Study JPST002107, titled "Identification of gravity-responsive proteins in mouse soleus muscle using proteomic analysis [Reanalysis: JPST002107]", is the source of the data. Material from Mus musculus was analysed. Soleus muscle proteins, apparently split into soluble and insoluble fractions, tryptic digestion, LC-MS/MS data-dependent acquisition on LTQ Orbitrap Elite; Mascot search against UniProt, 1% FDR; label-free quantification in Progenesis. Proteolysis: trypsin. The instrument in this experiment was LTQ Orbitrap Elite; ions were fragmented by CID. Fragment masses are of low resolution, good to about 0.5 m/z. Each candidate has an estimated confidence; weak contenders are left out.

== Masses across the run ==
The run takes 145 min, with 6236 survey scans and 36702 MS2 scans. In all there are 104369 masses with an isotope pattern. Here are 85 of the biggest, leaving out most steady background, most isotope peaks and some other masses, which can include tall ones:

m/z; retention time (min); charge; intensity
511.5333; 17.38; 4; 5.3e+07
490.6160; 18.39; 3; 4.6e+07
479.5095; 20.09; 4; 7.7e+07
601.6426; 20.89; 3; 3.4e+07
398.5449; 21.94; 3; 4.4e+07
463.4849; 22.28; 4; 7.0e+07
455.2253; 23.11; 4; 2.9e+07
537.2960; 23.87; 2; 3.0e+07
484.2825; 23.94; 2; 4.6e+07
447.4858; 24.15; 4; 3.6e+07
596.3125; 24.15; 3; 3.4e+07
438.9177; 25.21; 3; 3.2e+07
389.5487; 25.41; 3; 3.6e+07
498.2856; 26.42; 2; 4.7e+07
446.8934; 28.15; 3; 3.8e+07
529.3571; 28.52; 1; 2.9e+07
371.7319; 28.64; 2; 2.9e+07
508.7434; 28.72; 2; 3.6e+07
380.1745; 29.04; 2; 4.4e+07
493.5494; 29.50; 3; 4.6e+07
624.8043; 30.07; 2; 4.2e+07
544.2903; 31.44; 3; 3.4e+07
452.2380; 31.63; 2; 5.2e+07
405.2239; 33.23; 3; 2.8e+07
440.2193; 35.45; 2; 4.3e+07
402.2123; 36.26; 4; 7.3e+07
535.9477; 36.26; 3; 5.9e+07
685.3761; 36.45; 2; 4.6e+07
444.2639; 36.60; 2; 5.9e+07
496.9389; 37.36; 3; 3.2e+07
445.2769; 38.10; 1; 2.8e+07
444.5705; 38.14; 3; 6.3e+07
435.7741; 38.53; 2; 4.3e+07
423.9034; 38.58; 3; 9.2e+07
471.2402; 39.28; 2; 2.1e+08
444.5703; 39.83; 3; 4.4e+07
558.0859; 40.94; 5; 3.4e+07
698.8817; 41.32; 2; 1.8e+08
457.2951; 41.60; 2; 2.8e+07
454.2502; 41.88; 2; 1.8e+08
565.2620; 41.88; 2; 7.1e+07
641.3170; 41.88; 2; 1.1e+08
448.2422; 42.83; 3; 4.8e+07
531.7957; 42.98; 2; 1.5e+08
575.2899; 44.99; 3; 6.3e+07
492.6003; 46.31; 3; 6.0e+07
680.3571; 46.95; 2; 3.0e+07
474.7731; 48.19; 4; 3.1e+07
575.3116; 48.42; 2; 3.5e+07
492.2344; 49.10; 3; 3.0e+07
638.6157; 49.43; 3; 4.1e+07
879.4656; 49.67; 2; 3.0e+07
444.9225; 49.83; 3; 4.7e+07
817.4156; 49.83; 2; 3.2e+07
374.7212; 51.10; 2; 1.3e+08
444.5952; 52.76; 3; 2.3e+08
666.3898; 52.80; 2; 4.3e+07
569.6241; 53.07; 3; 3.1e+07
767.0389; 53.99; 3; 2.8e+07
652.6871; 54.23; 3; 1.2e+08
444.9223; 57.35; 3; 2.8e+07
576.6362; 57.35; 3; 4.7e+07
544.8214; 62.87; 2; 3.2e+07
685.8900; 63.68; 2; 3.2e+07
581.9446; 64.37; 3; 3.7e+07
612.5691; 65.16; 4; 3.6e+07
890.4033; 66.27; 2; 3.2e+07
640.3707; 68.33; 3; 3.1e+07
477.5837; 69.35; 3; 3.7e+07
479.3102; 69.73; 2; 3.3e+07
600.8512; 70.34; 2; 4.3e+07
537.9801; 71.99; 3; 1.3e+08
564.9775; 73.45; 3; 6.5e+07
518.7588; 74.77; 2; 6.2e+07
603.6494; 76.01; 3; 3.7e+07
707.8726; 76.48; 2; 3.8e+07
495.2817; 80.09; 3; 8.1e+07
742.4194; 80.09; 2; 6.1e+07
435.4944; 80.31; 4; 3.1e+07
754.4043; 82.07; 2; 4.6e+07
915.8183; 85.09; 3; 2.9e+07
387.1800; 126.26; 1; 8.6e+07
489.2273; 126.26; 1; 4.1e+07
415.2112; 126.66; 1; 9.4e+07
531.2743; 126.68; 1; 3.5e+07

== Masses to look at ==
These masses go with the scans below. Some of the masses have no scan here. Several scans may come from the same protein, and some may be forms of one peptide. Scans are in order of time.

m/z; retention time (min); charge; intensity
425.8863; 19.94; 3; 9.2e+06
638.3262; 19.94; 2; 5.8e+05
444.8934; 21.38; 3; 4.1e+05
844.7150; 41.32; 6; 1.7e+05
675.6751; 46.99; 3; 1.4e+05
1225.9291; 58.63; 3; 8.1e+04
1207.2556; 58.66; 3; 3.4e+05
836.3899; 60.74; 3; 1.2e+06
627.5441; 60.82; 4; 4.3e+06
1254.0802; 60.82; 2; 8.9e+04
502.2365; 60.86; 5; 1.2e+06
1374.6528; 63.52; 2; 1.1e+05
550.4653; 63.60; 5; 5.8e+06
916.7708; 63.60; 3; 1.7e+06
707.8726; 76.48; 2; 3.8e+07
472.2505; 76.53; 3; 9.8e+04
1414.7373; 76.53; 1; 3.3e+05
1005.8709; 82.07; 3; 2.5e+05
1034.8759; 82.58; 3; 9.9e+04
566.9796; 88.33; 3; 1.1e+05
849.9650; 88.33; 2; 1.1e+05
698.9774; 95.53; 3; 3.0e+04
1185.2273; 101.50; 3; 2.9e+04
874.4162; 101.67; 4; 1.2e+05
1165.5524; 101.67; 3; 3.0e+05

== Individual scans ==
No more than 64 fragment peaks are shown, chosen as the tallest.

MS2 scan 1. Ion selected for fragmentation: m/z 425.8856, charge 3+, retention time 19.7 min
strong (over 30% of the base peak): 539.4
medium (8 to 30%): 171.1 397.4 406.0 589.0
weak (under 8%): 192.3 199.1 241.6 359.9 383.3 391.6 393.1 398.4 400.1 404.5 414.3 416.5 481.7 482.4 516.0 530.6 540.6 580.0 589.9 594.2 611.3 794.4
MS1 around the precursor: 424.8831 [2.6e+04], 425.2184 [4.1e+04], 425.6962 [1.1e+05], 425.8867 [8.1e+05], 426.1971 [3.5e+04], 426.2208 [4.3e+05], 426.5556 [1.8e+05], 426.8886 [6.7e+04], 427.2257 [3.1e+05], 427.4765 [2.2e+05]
Labelled peaks: 482.4 y4, 241.6 y4^2, 611.3 y5, 481.7 y8^2, 539.4 y9^2, 359.9 y9^3, 589.0 y10^2, 199.1 b2, 794.4 b7, 397.4 b7^2, 171.1 a2
Call: VVDDHVEVHAR
Conf.: 99%
Other possibilities: n/a
From: Heat shock protein beta-6 (Hspb6, Q5EBG6)

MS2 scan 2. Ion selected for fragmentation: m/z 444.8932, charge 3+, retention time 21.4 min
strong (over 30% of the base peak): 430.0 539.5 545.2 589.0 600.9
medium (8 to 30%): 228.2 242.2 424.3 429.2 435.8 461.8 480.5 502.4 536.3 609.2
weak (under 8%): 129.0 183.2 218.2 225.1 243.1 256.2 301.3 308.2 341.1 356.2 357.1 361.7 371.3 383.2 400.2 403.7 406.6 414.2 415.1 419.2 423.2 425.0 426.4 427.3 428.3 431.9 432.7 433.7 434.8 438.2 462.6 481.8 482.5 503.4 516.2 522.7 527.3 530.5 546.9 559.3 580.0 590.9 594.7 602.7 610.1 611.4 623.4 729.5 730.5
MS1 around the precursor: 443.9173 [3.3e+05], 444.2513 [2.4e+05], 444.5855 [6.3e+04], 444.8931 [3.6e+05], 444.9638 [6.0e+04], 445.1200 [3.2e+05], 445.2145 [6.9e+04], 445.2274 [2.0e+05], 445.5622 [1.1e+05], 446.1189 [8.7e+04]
Relative to scan 1, the neutral mass is about 57.02 Da heavier. The peaks in common include scan 1's y5, y9^2 and y10^2. Moved by the same mass: scan 1's b2 to 256.2.
Labelled peaks: 383.2 y3, 611.4 y5, 424.3 y7^2, 539.5 y9^2, 589.0 y10^2, 256.2 b2, 371.3 b3, 623.4 b5, 228.2 a2 or y2-H2O
Call: [Carbamidomethyl]-VVDDHVEVHAR
Conf.: 85%
Other possibilities: something else (15%)
From: Heat shock protein beta-6 (Hspb6, Q5EBG6)

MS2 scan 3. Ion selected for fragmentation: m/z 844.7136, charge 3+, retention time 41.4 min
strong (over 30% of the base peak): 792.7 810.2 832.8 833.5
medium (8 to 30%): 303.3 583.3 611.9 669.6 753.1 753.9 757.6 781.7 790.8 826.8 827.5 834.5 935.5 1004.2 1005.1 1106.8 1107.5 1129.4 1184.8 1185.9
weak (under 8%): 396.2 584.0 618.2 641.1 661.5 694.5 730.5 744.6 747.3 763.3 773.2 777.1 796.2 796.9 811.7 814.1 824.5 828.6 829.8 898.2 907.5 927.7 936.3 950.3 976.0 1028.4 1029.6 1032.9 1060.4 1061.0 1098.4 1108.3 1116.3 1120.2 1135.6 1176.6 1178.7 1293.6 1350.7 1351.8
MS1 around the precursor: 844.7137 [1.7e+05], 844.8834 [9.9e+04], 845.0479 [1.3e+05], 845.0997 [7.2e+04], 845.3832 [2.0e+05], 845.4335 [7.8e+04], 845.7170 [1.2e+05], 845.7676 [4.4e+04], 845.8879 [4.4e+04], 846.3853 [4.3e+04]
Labelled peaks: 303.3 y3, 1028.4 y10, 611.9 y11^2, 814.1 y15^2, 935.5 y17^2, 1004.2 y18^2, 1129.4 y20^2, 781.7 b13^2, 833.5 y16-H2O^2, 396.2 b3-NH3, 1106.8 b19-H2O^2, 1184.8 b21-H2O^2, 669.6 y12^2 or y18^3, 753.1 b12^2 or y20^3
Call: QFHLHWGSSDDH[Carbamidomethyl]GSEHTVDGVK
Conf.: 25%
Other possibilities: QFHLHWGSSDDHGSEH[Carbamidomethyl]TVDGVK (15%); QFHLHWGSSDD[Carbamidomethyl]HGSEHTVDGVK (10%); QFHLHWGSSD[Carbamidomethyl]DHGSEHTVDGVK (5%); something else (45%)
The fragments leave the site open.
From: Carbonic anhydrase 3 (Ca3, P16015), if the peptide is right

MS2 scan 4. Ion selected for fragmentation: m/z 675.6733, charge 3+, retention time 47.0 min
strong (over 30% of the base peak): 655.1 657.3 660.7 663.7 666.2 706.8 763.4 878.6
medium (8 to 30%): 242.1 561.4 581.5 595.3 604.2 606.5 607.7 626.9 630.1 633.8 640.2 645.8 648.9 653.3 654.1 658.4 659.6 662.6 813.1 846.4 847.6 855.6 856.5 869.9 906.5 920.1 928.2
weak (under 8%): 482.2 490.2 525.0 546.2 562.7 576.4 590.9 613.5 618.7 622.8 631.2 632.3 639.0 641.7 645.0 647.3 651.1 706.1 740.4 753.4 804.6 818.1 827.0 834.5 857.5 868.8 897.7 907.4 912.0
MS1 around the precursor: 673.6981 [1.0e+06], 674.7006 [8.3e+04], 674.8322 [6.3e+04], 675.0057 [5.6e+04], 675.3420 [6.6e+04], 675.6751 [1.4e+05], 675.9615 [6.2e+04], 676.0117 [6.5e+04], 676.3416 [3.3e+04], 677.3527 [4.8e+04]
Labelled peaks: 546.2 y4, 846.4 y6, 763.4 y12^2, 813.1 y13^2, 878.6 y14^2, 928.2 y15^2, 740.4 b12^2, 581.5 b10-H2O^2, 242.1 a2
Call: [Carbamidomethyl]-LVMVRHGESLWNQENR
Conf.: 80%
Other possibilities: something else (20%)
From: Phosphoglycerate mutase 2 (Pgam2, O70250), if the peptide is right

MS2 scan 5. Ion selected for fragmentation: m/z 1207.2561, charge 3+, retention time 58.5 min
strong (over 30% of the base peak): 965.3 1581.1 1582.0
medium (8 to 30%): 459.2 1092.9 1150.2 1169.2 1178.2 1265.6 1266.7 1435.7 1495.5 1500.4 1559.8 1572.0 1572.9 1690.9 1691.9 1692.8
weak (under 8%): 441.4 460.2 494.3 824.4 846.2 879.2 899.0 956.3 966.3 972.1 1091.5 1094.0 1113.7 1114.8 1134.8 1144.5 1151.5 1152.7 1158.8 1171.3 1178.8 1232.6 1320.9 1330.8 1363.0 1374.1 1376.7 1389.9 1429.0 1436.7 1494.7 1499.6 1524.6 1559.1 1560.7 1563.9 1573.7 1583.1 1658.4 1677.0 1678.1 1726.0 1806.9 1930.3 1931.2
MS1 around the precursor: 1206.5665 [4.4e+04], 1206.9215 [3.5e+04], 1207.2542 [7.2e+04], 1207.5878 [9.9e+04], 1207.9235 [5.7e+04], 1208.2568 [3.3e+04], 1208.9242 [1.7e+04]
Labelled peaks: 459.2 y5, 1265.6 y12, 1806.9 y17, 1092.9 y20^2, 1559.8 y28^2, 1150.2 y31^3, 1091.5 b10, 1435.7 b13, 1677.0 b15, 965.3 b17^2, 1113.7 b20^2, 1178.2 b21^2, 1581.1 b28^2, 441.4 y5-H2O, 1151.5 y11-NH3, 1376.7 y13-H2O, 1169.2 b21-H2O^2, 460.2 y5 M+1, 1266.7 y12 M+1, 1436.7 b13 M+1, 1678.1 b15 M+1
Call: GDNQSPIELHTKDIKHDPSLQ[Deamidated]PWSASYDPGSAK
Conf.: 45%
Other possibilities: GDNQSPIELHTKDIKHDPSLQPWSASYDPGSAK as its M+1 isotope (35%); something else (20%)
A deamidated peptide is hard to tell from a heavier isotope of the unmodified one.
From: Carbonic anhydrase 3 (Ca3, P16015), if the peptide is right

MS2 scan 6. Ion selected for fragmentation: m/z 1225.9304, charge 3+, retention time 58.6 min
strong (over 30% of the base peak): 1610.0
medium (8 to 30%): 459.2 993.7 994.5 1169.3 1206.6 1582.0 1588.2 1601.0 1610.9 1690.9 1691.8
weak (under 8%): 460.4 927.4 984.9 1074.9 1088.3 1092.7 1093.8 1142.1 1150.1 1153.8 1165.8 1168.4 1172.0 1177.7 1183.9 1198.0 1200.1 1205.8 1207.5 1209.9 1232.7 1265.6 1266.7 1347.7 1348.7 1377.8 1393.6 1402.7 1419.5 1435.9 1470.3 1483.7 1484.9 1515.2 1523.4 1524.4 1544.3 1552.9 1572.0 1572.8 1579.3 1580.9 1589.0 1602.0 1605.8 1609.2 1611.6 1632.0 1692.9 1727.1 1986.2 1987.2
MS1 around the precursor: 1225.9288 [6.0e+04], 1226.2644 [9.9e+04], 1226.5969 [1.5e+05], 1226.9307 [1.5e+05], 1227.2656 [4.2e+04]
Labelled peaks: 459.2 y5, 1168.4 y11, 1265.6 y12, 1393.6 y13, 1690.9 y16, 1092.7 y20^2, 1150.1 y21^2, 1588.2 y28^2, 1377.8 b12, 1605.8 b14, 993.7 b17^2, 1142.1 b20^2, 1206.6 b21^2, 1347.7 b23^2, 460.4 y5 M+1, 1691.8 y16 M+1
Call: GDNQSPIELH[Carbamidomethyl]TKDIKHDPSLQPWSASYDPGSAK
Conf.: 10%
Other possibilities: GDNQSPIELHTK[Carbamidomethyl]DIKHDPSLQPWSASYDPGSAK (10%); [Carbamidomethyl]-GDNQSPIELHTKDIKHDPSLQPWSASYDPGSAK (10%); GDNQSPIE[Carbamidomethyl]LHTKDIKHDPSLQPWSASYDPGSAK (5%); something else (65%)
The fragments leave the site open.
From: Carbonic anhydrase 3 (Ca3, P16015), if the peptide is right

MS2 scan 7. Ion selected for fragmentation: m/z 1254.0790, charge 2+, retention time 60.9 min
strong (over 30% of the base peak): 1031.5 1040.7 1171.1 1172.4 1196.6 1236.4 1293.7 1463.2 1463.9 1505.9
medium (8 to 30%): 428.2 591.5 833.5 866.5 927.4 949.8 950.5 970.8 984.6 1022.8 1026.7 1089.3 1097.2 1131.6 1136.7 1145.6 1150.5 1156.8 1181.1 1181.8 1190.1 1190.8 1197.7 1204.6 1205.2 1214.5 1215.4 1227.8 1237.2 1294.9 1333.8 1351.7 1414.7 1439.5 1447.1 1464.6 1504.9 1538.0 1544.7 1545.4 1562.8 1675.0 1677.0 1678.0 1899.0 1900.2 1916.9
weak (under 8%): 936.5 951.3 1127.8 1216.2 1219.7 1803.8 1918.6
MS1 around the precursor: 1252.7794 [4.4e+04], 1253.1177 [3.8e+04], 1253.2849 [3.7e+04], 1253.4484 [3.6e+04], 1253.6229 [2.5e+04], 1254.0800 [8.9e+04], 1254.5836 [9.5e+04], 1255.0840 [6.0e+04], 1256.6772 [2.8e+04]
Labelled peaks: 428.2 y4, 591.5 y5, 833.5 y7, 970.8 y8, 1156.8 y9, 1293.7 y10, 1505.9 y12, 1562.8 y13, 1677.0 y14, 1214.5 b11, 1351.7 b12, 1803.8 b15, 1916.9 b16, 1040.7 b17^2, 1145.6 b19^2, 1544.7 y13-H2O, 927.4 b8-H2O, 984.6 b9-H2O, 1196.6 b11-H2O, 1197.7 b11-H2O M+1, 1215.4 b11 M+1, 1294.9 y10 M+1, 1678.0 y14 M+1
Call: EWGYASHNGPDHWHELYPIAK
Conf.: 99%
Other possibilities: n/a
From: Carbonic anhydrase 3 (Ca3, P16015)

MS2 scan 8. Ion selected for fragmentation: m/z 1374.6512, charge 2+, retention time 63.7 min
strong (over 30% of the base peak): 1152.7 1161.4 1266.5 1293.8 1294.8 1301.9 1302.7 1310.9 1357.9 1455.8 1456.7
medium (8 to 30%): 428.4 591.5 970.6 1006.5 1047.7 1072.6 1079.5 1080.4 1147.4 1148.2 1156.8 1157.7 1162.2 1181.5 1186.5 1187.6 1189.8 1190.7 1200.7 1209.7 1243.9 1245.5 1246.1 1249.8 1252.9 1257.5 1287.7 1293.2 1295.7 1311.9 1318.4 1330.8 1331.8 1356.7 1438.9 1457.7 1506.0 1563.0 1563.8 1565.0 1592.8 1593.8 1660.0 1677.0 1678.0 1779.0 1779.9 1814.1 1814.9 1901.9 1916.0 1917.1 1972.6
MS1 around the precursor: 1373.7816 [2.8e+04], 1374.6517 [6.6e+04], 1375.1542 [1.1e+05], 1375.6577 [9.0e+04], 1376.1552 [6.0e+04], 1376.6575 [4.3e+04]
Relative to scan 7, the neutral mass is about 241.14 Da heavier. The peaks in common include scan 7's y4, y5, y8, y9, y10, y12, y13 and y14. Moved by the same mass, divided by the ion's charge: that scan's b11 to 1455.8 (b13 here), b12 to 1592.8 (b14 here), b17^2 to 1161.4 (b19^2 here), b19^2 to 1266.5 (b21^2 here).
Labelled peaks: 428.4 y4, 591.5 y5, 970.6 y8, 1156.8 y9, 1293.8 y10, 1506.0 y12, 1563.0 y13, 1677.0 y14, 1814.1 y15, 1189.8 y20^2, 1318.4 y22^2, 1072.6 b9, 1186.5 b10, 1455.8 b13, 1592.8 b14, 1779.0 b15, 1916.0 b16, 1079.5 b18^2, 1161.4 b19^2, 1209.7 b20^2, 1266.5 b21^2, 1301.9 b22^2, 1157.7 y9 M+1, 1187.6 b10 M+1, 1294.8 y10 M+1, 1456.7 b13 M+1, 1593.8 b14 M+1, 1678.0 y14 M+1, 1779.9 b15 M+1, 1917.1 b16 M+1
Call: [Acetyl]-AKEWGYASHNGPDHWHELYPIAK
Conf.: 98%
Other possibilities: n/a
From: Carbonic anhydrase 3 (Ca3, P16015)

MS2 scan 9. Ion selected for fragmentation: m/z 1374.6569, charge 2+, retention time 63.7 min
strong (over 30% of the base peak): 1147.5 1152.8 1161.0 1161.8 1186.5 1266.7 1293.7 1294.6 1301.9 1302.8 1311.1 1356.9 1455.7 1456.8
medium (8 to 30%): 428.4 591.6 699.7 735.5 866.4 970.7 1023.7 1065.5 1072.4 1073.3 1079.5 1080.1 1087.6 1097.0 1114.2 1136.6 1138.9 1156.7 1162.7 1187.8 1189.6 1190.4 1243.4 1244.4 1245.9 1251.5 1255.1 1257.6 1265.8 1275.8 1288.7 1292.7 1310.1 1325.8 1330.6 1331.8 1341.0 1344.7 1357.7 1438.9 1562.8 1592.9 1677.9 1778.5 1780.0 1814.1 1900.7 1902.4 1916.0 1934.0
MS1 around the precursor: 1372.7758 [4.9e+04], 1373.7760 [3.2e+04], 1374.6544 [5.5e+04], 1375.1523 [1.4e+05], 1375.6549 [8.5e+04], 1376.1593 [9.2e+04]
The same precursor as scan 8 and at about the same time. Shared peaks include scan 8's b22^2, y4, y5, y8, y9, y10, y13 and y20^2.
Labelled peaks: 428.4 y4, 591.6 y5, 970.7 y8, 1156.7 y9, 1293.7 y10, 1562.8 y13, 1900.7 y16, 1189.6 y20^2, 1072.4 b9, 1186.5 b10, 1243.4 b11, 1455.7 b13, 1592.9 b14, 1778.5 b15, 1916.0 b16, 1079.5 b18^2, 1161.0 b19^2, 1301.9 b22^2, 1073.3 b9 M+1, 1294.6 y10 M+1, 1456.8 b13 M+1
Call: [Acetyl]-AKEWGYASHNGPDHWHELYPIAK
Conf.: 95%
Other possibilities: n/a
From: Carbonic anhydrase 3 (Ca3, P16015)

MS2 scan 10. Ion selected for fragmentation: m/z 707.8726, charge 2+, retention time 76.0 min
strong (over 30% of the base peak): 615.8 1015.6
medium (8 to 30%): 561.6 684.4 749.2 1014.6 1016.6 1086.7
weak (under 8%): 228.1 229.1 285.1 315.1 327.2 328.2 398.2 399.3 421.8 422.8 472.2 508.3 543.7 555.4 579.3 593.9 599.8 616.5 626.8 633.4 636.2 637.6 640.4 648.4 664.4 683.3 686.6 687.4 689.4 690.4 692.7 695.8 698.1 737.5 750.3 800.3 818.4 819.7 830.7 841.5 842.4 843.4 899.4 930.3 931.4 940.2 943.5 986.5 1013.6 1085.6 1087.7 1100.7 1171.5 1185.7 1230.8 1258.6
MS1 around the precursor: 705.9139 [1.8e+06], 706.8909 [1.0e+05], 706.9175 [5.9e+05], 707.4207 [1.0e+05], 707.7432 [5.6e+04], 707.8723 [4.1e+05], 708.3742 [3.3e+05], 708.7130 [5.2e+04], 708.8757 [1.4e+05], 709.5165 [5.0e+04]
Labelled peaks: 315.1 y3, 800.3 y7, 986.5 y8, 615.8 y10^2, 1100.7 b9, 1171.5 b10
Call: ALPFWNEEIAPK
Conf.: 95%
Other possibilities: n/a
From: Phosphoglycerate mutase 2 (Pgam2, O70250)

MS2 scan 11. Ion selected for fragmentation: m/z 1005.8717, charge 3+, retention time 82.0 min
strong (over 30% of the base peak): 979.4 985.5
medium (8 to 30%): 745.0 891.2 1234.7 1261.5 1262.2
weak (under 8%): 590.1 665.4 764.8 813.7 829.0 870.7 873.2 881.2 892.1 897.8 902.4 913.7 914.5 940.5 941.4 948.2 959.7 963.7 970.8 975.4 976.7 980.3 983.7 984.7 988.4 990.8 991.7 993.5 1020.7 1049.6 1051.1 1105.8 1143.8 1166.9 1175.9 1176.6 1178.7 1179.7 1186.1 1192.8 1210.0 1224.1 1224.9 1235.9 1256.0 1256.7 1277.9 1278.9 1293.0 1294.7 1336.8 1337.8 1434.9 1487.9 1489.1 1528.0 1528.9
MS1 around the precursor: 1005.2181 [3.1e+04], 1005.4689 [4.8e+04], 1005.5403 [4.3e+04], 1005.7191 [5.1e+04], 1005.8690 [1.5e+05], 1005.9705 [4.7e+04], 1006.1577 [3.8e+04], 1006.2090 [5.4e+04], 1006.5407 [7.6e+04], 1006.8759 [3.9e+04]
Labelled peaks: 665.4 y6, 1179.7 y10, 1278.9 y11, 745.0 y13^2, 991.7 b9, 1234.7 b11, 1528.0 b14, 1235.9 b11 M+1, 1528.9 b14 M+1
Call: LRSLFSSAENEPPVPLVGN[Deamidated]WRPPQPVK
Conf.: 30%
Other possibilities: LRSLFSSAEN[Deamidated]EPPVPLVGNWRPPQPVK (20%); LRSLFSSAENEPPVPLVGNWRPPQPVK as its M+1 isotope (10%); something else (40%)
From: Carbonic anhydrase 3 (Ca3, P16015), if the peptide is right

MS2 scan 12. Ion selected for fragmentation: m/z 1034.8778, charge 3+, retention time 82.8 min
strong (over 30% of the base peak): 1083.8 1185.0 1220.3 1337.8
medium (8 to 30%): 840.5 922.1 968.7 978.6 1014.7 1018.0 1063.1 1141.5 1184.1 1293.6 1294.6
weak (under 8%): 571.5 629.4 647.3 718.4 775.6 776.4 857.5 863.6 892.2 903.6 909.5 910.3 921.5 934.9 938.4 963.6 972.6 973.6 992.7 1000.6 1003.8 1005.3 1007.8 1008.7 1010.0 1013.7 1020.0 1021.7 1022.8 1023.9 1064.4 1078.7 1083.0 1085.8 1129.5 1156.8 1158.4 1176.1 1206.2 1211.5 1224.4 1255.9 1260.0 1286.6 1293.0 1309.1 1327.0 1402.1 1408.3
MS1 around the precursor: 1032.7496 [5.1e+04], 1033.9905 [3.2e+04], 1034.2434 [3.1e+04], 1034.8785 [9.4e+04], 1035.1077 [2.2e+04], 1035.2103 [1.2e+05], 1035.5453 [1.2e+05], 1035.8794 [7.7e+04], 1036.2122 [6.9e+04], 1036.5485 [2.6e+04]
Labelled peaks: 857.5 y7, 972.6 y8, 1156.8 y10, 1184.1 y21^2, 1293.6 y23^2, 938.4 b9, 1408.3 b26^2, 840.5 y7-NH3 or y15^2
Call: EATESFASDPILYRPVAVALDTK[Carbamidomethyl]GPEIR
Conf.: 30%
Other possibilities: EATESFASDPILYRPVAVALDTKGPE[Carbamidomethyl]IR (10%); something else (60%)
The fragments leave the site open.
From: Pyruvate kinase PKM (Pkm, P52480), if the peptide is right

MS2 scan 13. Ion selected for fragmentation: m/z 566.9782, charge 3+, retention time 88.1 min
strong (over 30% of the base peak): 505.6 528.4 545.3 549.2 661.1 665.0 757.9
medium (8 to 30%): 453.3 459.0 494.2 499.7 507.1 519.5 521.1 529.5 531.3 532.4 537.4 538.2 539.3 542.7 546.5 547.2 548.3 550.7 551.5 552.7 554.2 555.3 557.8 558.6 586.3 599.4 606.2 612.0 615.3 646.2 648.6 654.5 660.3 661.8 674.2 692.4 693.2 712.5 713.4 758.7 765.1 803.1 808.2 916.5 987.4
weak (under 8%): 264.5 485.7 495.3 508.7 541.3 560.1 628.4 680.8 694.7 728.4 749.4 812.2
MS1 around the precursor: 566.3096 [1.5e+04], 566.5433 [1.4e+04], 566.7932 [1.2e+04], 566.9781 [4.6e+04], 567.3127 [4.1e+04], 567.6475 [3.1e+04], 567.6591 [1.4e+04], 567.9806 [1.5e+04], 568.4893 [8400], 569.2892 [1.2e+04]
Labelled peaks: 528.4 y4, 264.5 y4^2, 599.4 y5, 712.5 y6, 757.9 y12^2, 505.6 y12^3, 615.3 b5, 987.4 b8, 494.2 b8^2, 550.7 b9^2, 586.3 b10^2, 529.5 y4 M+1, 713.4 y6 M+1
Call: ALPFWNEEIAPK[Carbamyl]IK
Conf.: 35%
Other possibilities: something else (65%)
From: Phosphoglycerate mutase 2 (Pgam2, O70250), if the peptide is right

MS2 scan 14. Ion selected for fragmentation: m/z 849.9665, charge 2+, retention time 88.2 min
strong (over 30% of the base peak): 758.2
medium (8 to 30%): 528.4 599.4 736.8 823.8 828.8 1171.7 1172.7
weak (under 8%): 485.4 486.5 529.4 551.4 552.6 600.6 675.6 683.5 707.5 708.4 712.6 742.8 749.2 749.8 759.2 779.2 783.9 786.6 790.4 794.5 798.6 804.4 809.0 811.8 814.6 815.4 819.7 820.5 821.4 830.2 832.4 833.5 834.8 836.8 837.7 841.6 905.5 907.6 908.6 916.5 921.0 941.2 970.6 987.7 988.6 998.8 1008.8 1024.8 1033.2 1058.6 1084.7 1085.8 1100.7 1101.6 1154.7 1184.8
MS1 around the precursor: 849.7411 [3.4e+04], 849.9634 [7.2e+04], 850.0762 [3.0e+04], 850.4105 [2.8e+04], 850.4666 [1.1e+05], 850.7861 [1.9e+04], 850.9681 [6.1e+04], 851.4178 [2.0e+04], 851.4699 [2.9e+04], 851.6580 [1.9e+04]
Labelled peaks: 528.4 y4, 599.4 y5, 712.6 y6, 1084.7 y9, 758.2 y12^2, 987.7 b8, 1100.7 b9, 1171.7 b10, 1154.7 b10-NH3, 529.4 y4 M+1, 600.6 y5 M+1, 988.6 b8 M+1, 1085.8 y9 M+1, 1101.6 b9 M+1, 1172.7 b10 M+1
Call: ALPFWNEEIAPKIK[Carbamyl]
Conf.: 50%
Other possibilities: ALPFWNEEIAPK[Carbamyl]IK (40%)
The fragments leave the site open.
From: Phosphoglycerate mutase 2 (Pgam2, O70250)

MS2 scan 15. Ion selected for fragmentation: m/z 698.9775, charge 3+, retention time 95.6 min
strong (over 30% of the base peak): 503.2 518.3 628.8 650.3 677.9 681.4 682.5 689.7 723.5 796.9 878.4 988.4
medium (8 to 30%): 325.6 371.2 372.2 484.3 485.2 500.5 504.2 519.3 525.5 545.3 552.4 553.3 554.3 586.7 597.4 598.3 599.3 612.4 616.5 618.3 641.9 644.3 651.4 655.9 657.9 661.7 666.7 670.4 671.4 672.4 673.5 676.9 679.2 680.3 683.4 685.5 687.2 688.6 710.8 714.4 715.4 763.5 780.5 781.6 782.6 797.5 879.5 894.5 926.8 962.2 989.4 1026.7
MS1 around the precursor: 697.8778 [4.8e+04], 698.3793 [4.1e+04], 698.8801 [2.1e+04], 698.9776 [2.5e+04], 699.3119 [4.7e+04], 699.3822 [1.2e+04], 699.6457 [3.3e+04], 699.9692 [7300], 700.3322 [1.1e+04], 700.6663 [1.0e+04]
Labelled peaks: 503.2 y4, 650.3 y5, 763.5 y6, 554.3 y9^2, 685.5 y11^2, 962.2 y16^2, 988.4 b8, 586.7 b10^2, 666.7 b11^2, 723.5 b12^2, 796.9 b13^2, 485.2 y4-H2O, 504.2 y4 M+1, 651.4 y5 M+1, 989.4 b8 M+1
Call: [Carbamyl]-EAPFTHFDPSC[Carbamidomethyl]LFPAC[Carbamidomethyl]R
Conf.: 75%
Other possibilities: something else (25%)
From: Carbonic anhydrase 3 (Ca3, P16015), if the peptide is right

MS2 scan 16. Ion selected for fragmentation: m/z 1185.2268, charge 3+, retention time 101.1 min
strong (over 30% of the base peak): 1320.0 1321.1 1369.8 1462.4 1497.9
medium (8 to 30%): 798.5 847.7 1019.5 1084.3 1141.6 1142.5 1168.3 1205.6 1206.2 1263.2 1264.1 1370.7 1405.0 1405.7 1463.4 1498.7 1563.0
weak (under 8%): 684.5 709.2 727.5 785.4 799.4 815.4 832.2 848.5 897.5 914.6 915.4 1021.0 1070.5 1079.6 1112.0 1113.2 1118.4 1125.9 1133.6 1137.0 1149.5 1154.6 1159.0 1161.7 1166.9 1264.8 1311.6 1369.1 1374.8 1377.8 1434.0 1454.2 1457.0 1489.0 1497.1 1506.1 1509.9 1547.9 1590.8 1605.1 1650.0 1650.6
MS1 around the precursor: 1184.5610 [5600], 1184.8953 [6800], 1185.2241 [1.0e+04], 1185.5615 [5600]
Labelled peaks: nothing assigned
Call: unknown

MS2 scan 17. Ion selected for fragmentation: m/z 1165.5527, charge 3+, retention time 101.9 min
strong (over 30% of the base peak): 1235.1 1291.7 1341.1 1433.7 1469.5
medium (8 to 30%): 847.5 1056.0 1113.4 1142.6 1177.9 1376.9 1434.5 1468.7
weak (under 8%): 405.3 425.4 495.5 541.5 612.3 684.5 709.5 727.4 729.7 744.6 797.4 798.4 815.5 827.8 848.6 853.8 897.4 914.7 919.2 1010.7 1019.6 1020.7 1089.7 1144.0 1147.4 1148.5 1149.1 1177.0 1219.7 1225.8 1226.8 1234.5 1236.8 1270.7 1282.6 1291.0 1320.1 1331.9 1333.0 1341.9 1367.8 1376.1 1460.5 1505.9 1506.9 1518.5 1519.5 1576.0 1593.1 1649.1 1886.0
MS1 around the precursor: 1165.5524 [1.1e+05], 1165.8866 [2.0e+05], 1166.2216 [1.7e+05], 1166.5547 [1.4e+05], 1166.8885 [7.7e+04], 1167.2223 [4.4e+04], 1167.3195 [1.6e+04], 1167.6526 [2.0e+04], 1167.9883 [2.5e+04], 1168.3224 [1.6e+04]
Labelled peaks: 684.5 y6, 847.5 y7, 1019.6 y9, 1505.9 y14, 919.2 y17^2, 1113.4 y20^2, 1148.5 y21^2, 1177.0 y22^2, 1234.5 y23^2, 1291.0 y24^2, 1341.1 y25^2, 1376.1 y26^2, 1468.7 y28^2, 1518.5 y29^2, 815.5 b9, 1142.6 b12, 1225.8 y23-H2O^2, 612.3 b7-H2O, 727.4 b8-NH3, 798.4 b9-NH3, 897.4 b10-NH3, 848.6 y7 M+1, 1020.7 y9 M+1
Call: AEGSDVANAVLDGADC[Carbamidomethyl]IMLSGETAKGDYPLEAVR
Conf.: 99%
Other possibilities: n/a
From: Pyruvate kinase PKM (Pkm, P52480)

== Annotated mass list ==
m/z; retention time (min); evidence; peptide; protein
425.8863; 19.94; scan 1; VVDDHVEVHAR; Hspb6
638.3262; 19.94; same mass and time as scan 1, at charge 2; VVDDHVEVHAR; Hspb6
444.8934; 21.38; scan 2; [Carbamidomethyl]-VVDDHVEVHAR; Hspb6
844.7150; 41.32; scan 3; QFHLHWGSSDDH[Carbamidomethyl]GSEHTVDGVK (only a guess); Ca3, if the peptide is right
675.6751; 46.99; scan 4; [Carbamidomethyl]-LVMVRHGESLWNQENR (uncertain); Pgam2, if the peptide is right
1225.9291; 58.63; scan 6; GDNQSPIELH[Carbamidomethyl]TKDIKHDPSLQPWSASYDPGSAK (only a guess); Ca3, if the peptide is right
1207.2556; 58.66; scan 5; GDNQSPIELHTKDIKHDPSLQ[Deamidated]PWSASYDPGSAK (only a guess); Ca3, if the peptide is right
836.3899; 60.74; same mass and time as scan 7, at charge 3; EWGYASHNGPDHWHELYPIAK; Ca3
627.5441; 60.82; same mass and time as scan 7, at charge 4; EWGYASHNGPDHWHELYPIAK; Ca3
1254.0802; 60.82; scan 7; EWGYASHNGPDHWHELYPIAK; Ca3
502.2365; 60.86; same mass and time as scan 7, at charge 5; EWGYASHNGPDHWHELYPIAK; Ca3
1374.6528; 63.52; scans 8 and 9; [Acetyl]-AKEWGYASHNGPDHWHELYPIAK; Ca3
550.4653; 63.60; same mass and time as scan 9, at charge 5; [Acetyl]-AKEWGYASHNGPDHWHELYPIAK; Ca3
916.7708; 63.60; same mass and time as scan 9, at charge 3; [Acetyl]-AKEWGYASHNGPDHWHELYPIAK; Ca3
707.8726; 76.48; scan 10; ALPFWNEEIAPK; Pgam2
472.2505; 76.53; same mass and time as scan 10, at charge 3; ALPFWNEEIAPK; Pgam2
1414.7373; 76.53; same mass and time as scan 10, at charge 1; ALPFWNEEIAPK; Pgam2
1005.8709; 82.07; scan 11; LRSLFSSAENEPPVPLVGN[Deamidated]WRPPQPVK (only a guess); Ca3, if the peptide is right
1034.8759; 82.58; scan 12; EATESFASDPILYRPVAVALDTK[Carbamidomethyl]GPEIR (only a guess); Pkm, if the peptide is right
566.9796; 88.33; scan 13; ALPFWNEEIAPK[Carbamyl]IK (only a guess); Pgam2, if the peptide is right
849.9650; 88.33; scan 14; ALPFWNEEIAPKIK[Carbamyl] (site uncertain); Pgam2
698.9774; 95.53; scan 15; [Carbamyl]-EAPFTHFDPSC[Carbamidomethyl]LFPAC[Carbamidomethyl]R (uncertain); Ca3, if the peptide is right
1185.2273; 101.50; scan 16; no label; -
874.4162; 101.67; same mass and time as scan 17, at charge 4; AEGSDVANAVLDGADC[Carbamidomethyl]IMLSGETAKGDYPLEAVR; Pkm
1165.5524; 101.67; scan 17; AEGSDVANAVLDGADC[Carbamidomethyl]IMLSGETAKGDYPLEAVR; Pkm

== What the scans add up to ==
- Scans 7, 8 and 9: 2 peptides of Carbonic anhydrase 3 (Ca3, P16015). These scans cover residues 2-24 of its 260 residues. Scans 3, 5, 6, 11 and 15 may belong here too.
- Scans 10 and 14: 2 peptides of Phosphoglycerate mutase 2 (Pgam2, O70250). These scans cover residues 163-176 of its 253 residues. Scans 4 and 13 may belong here too.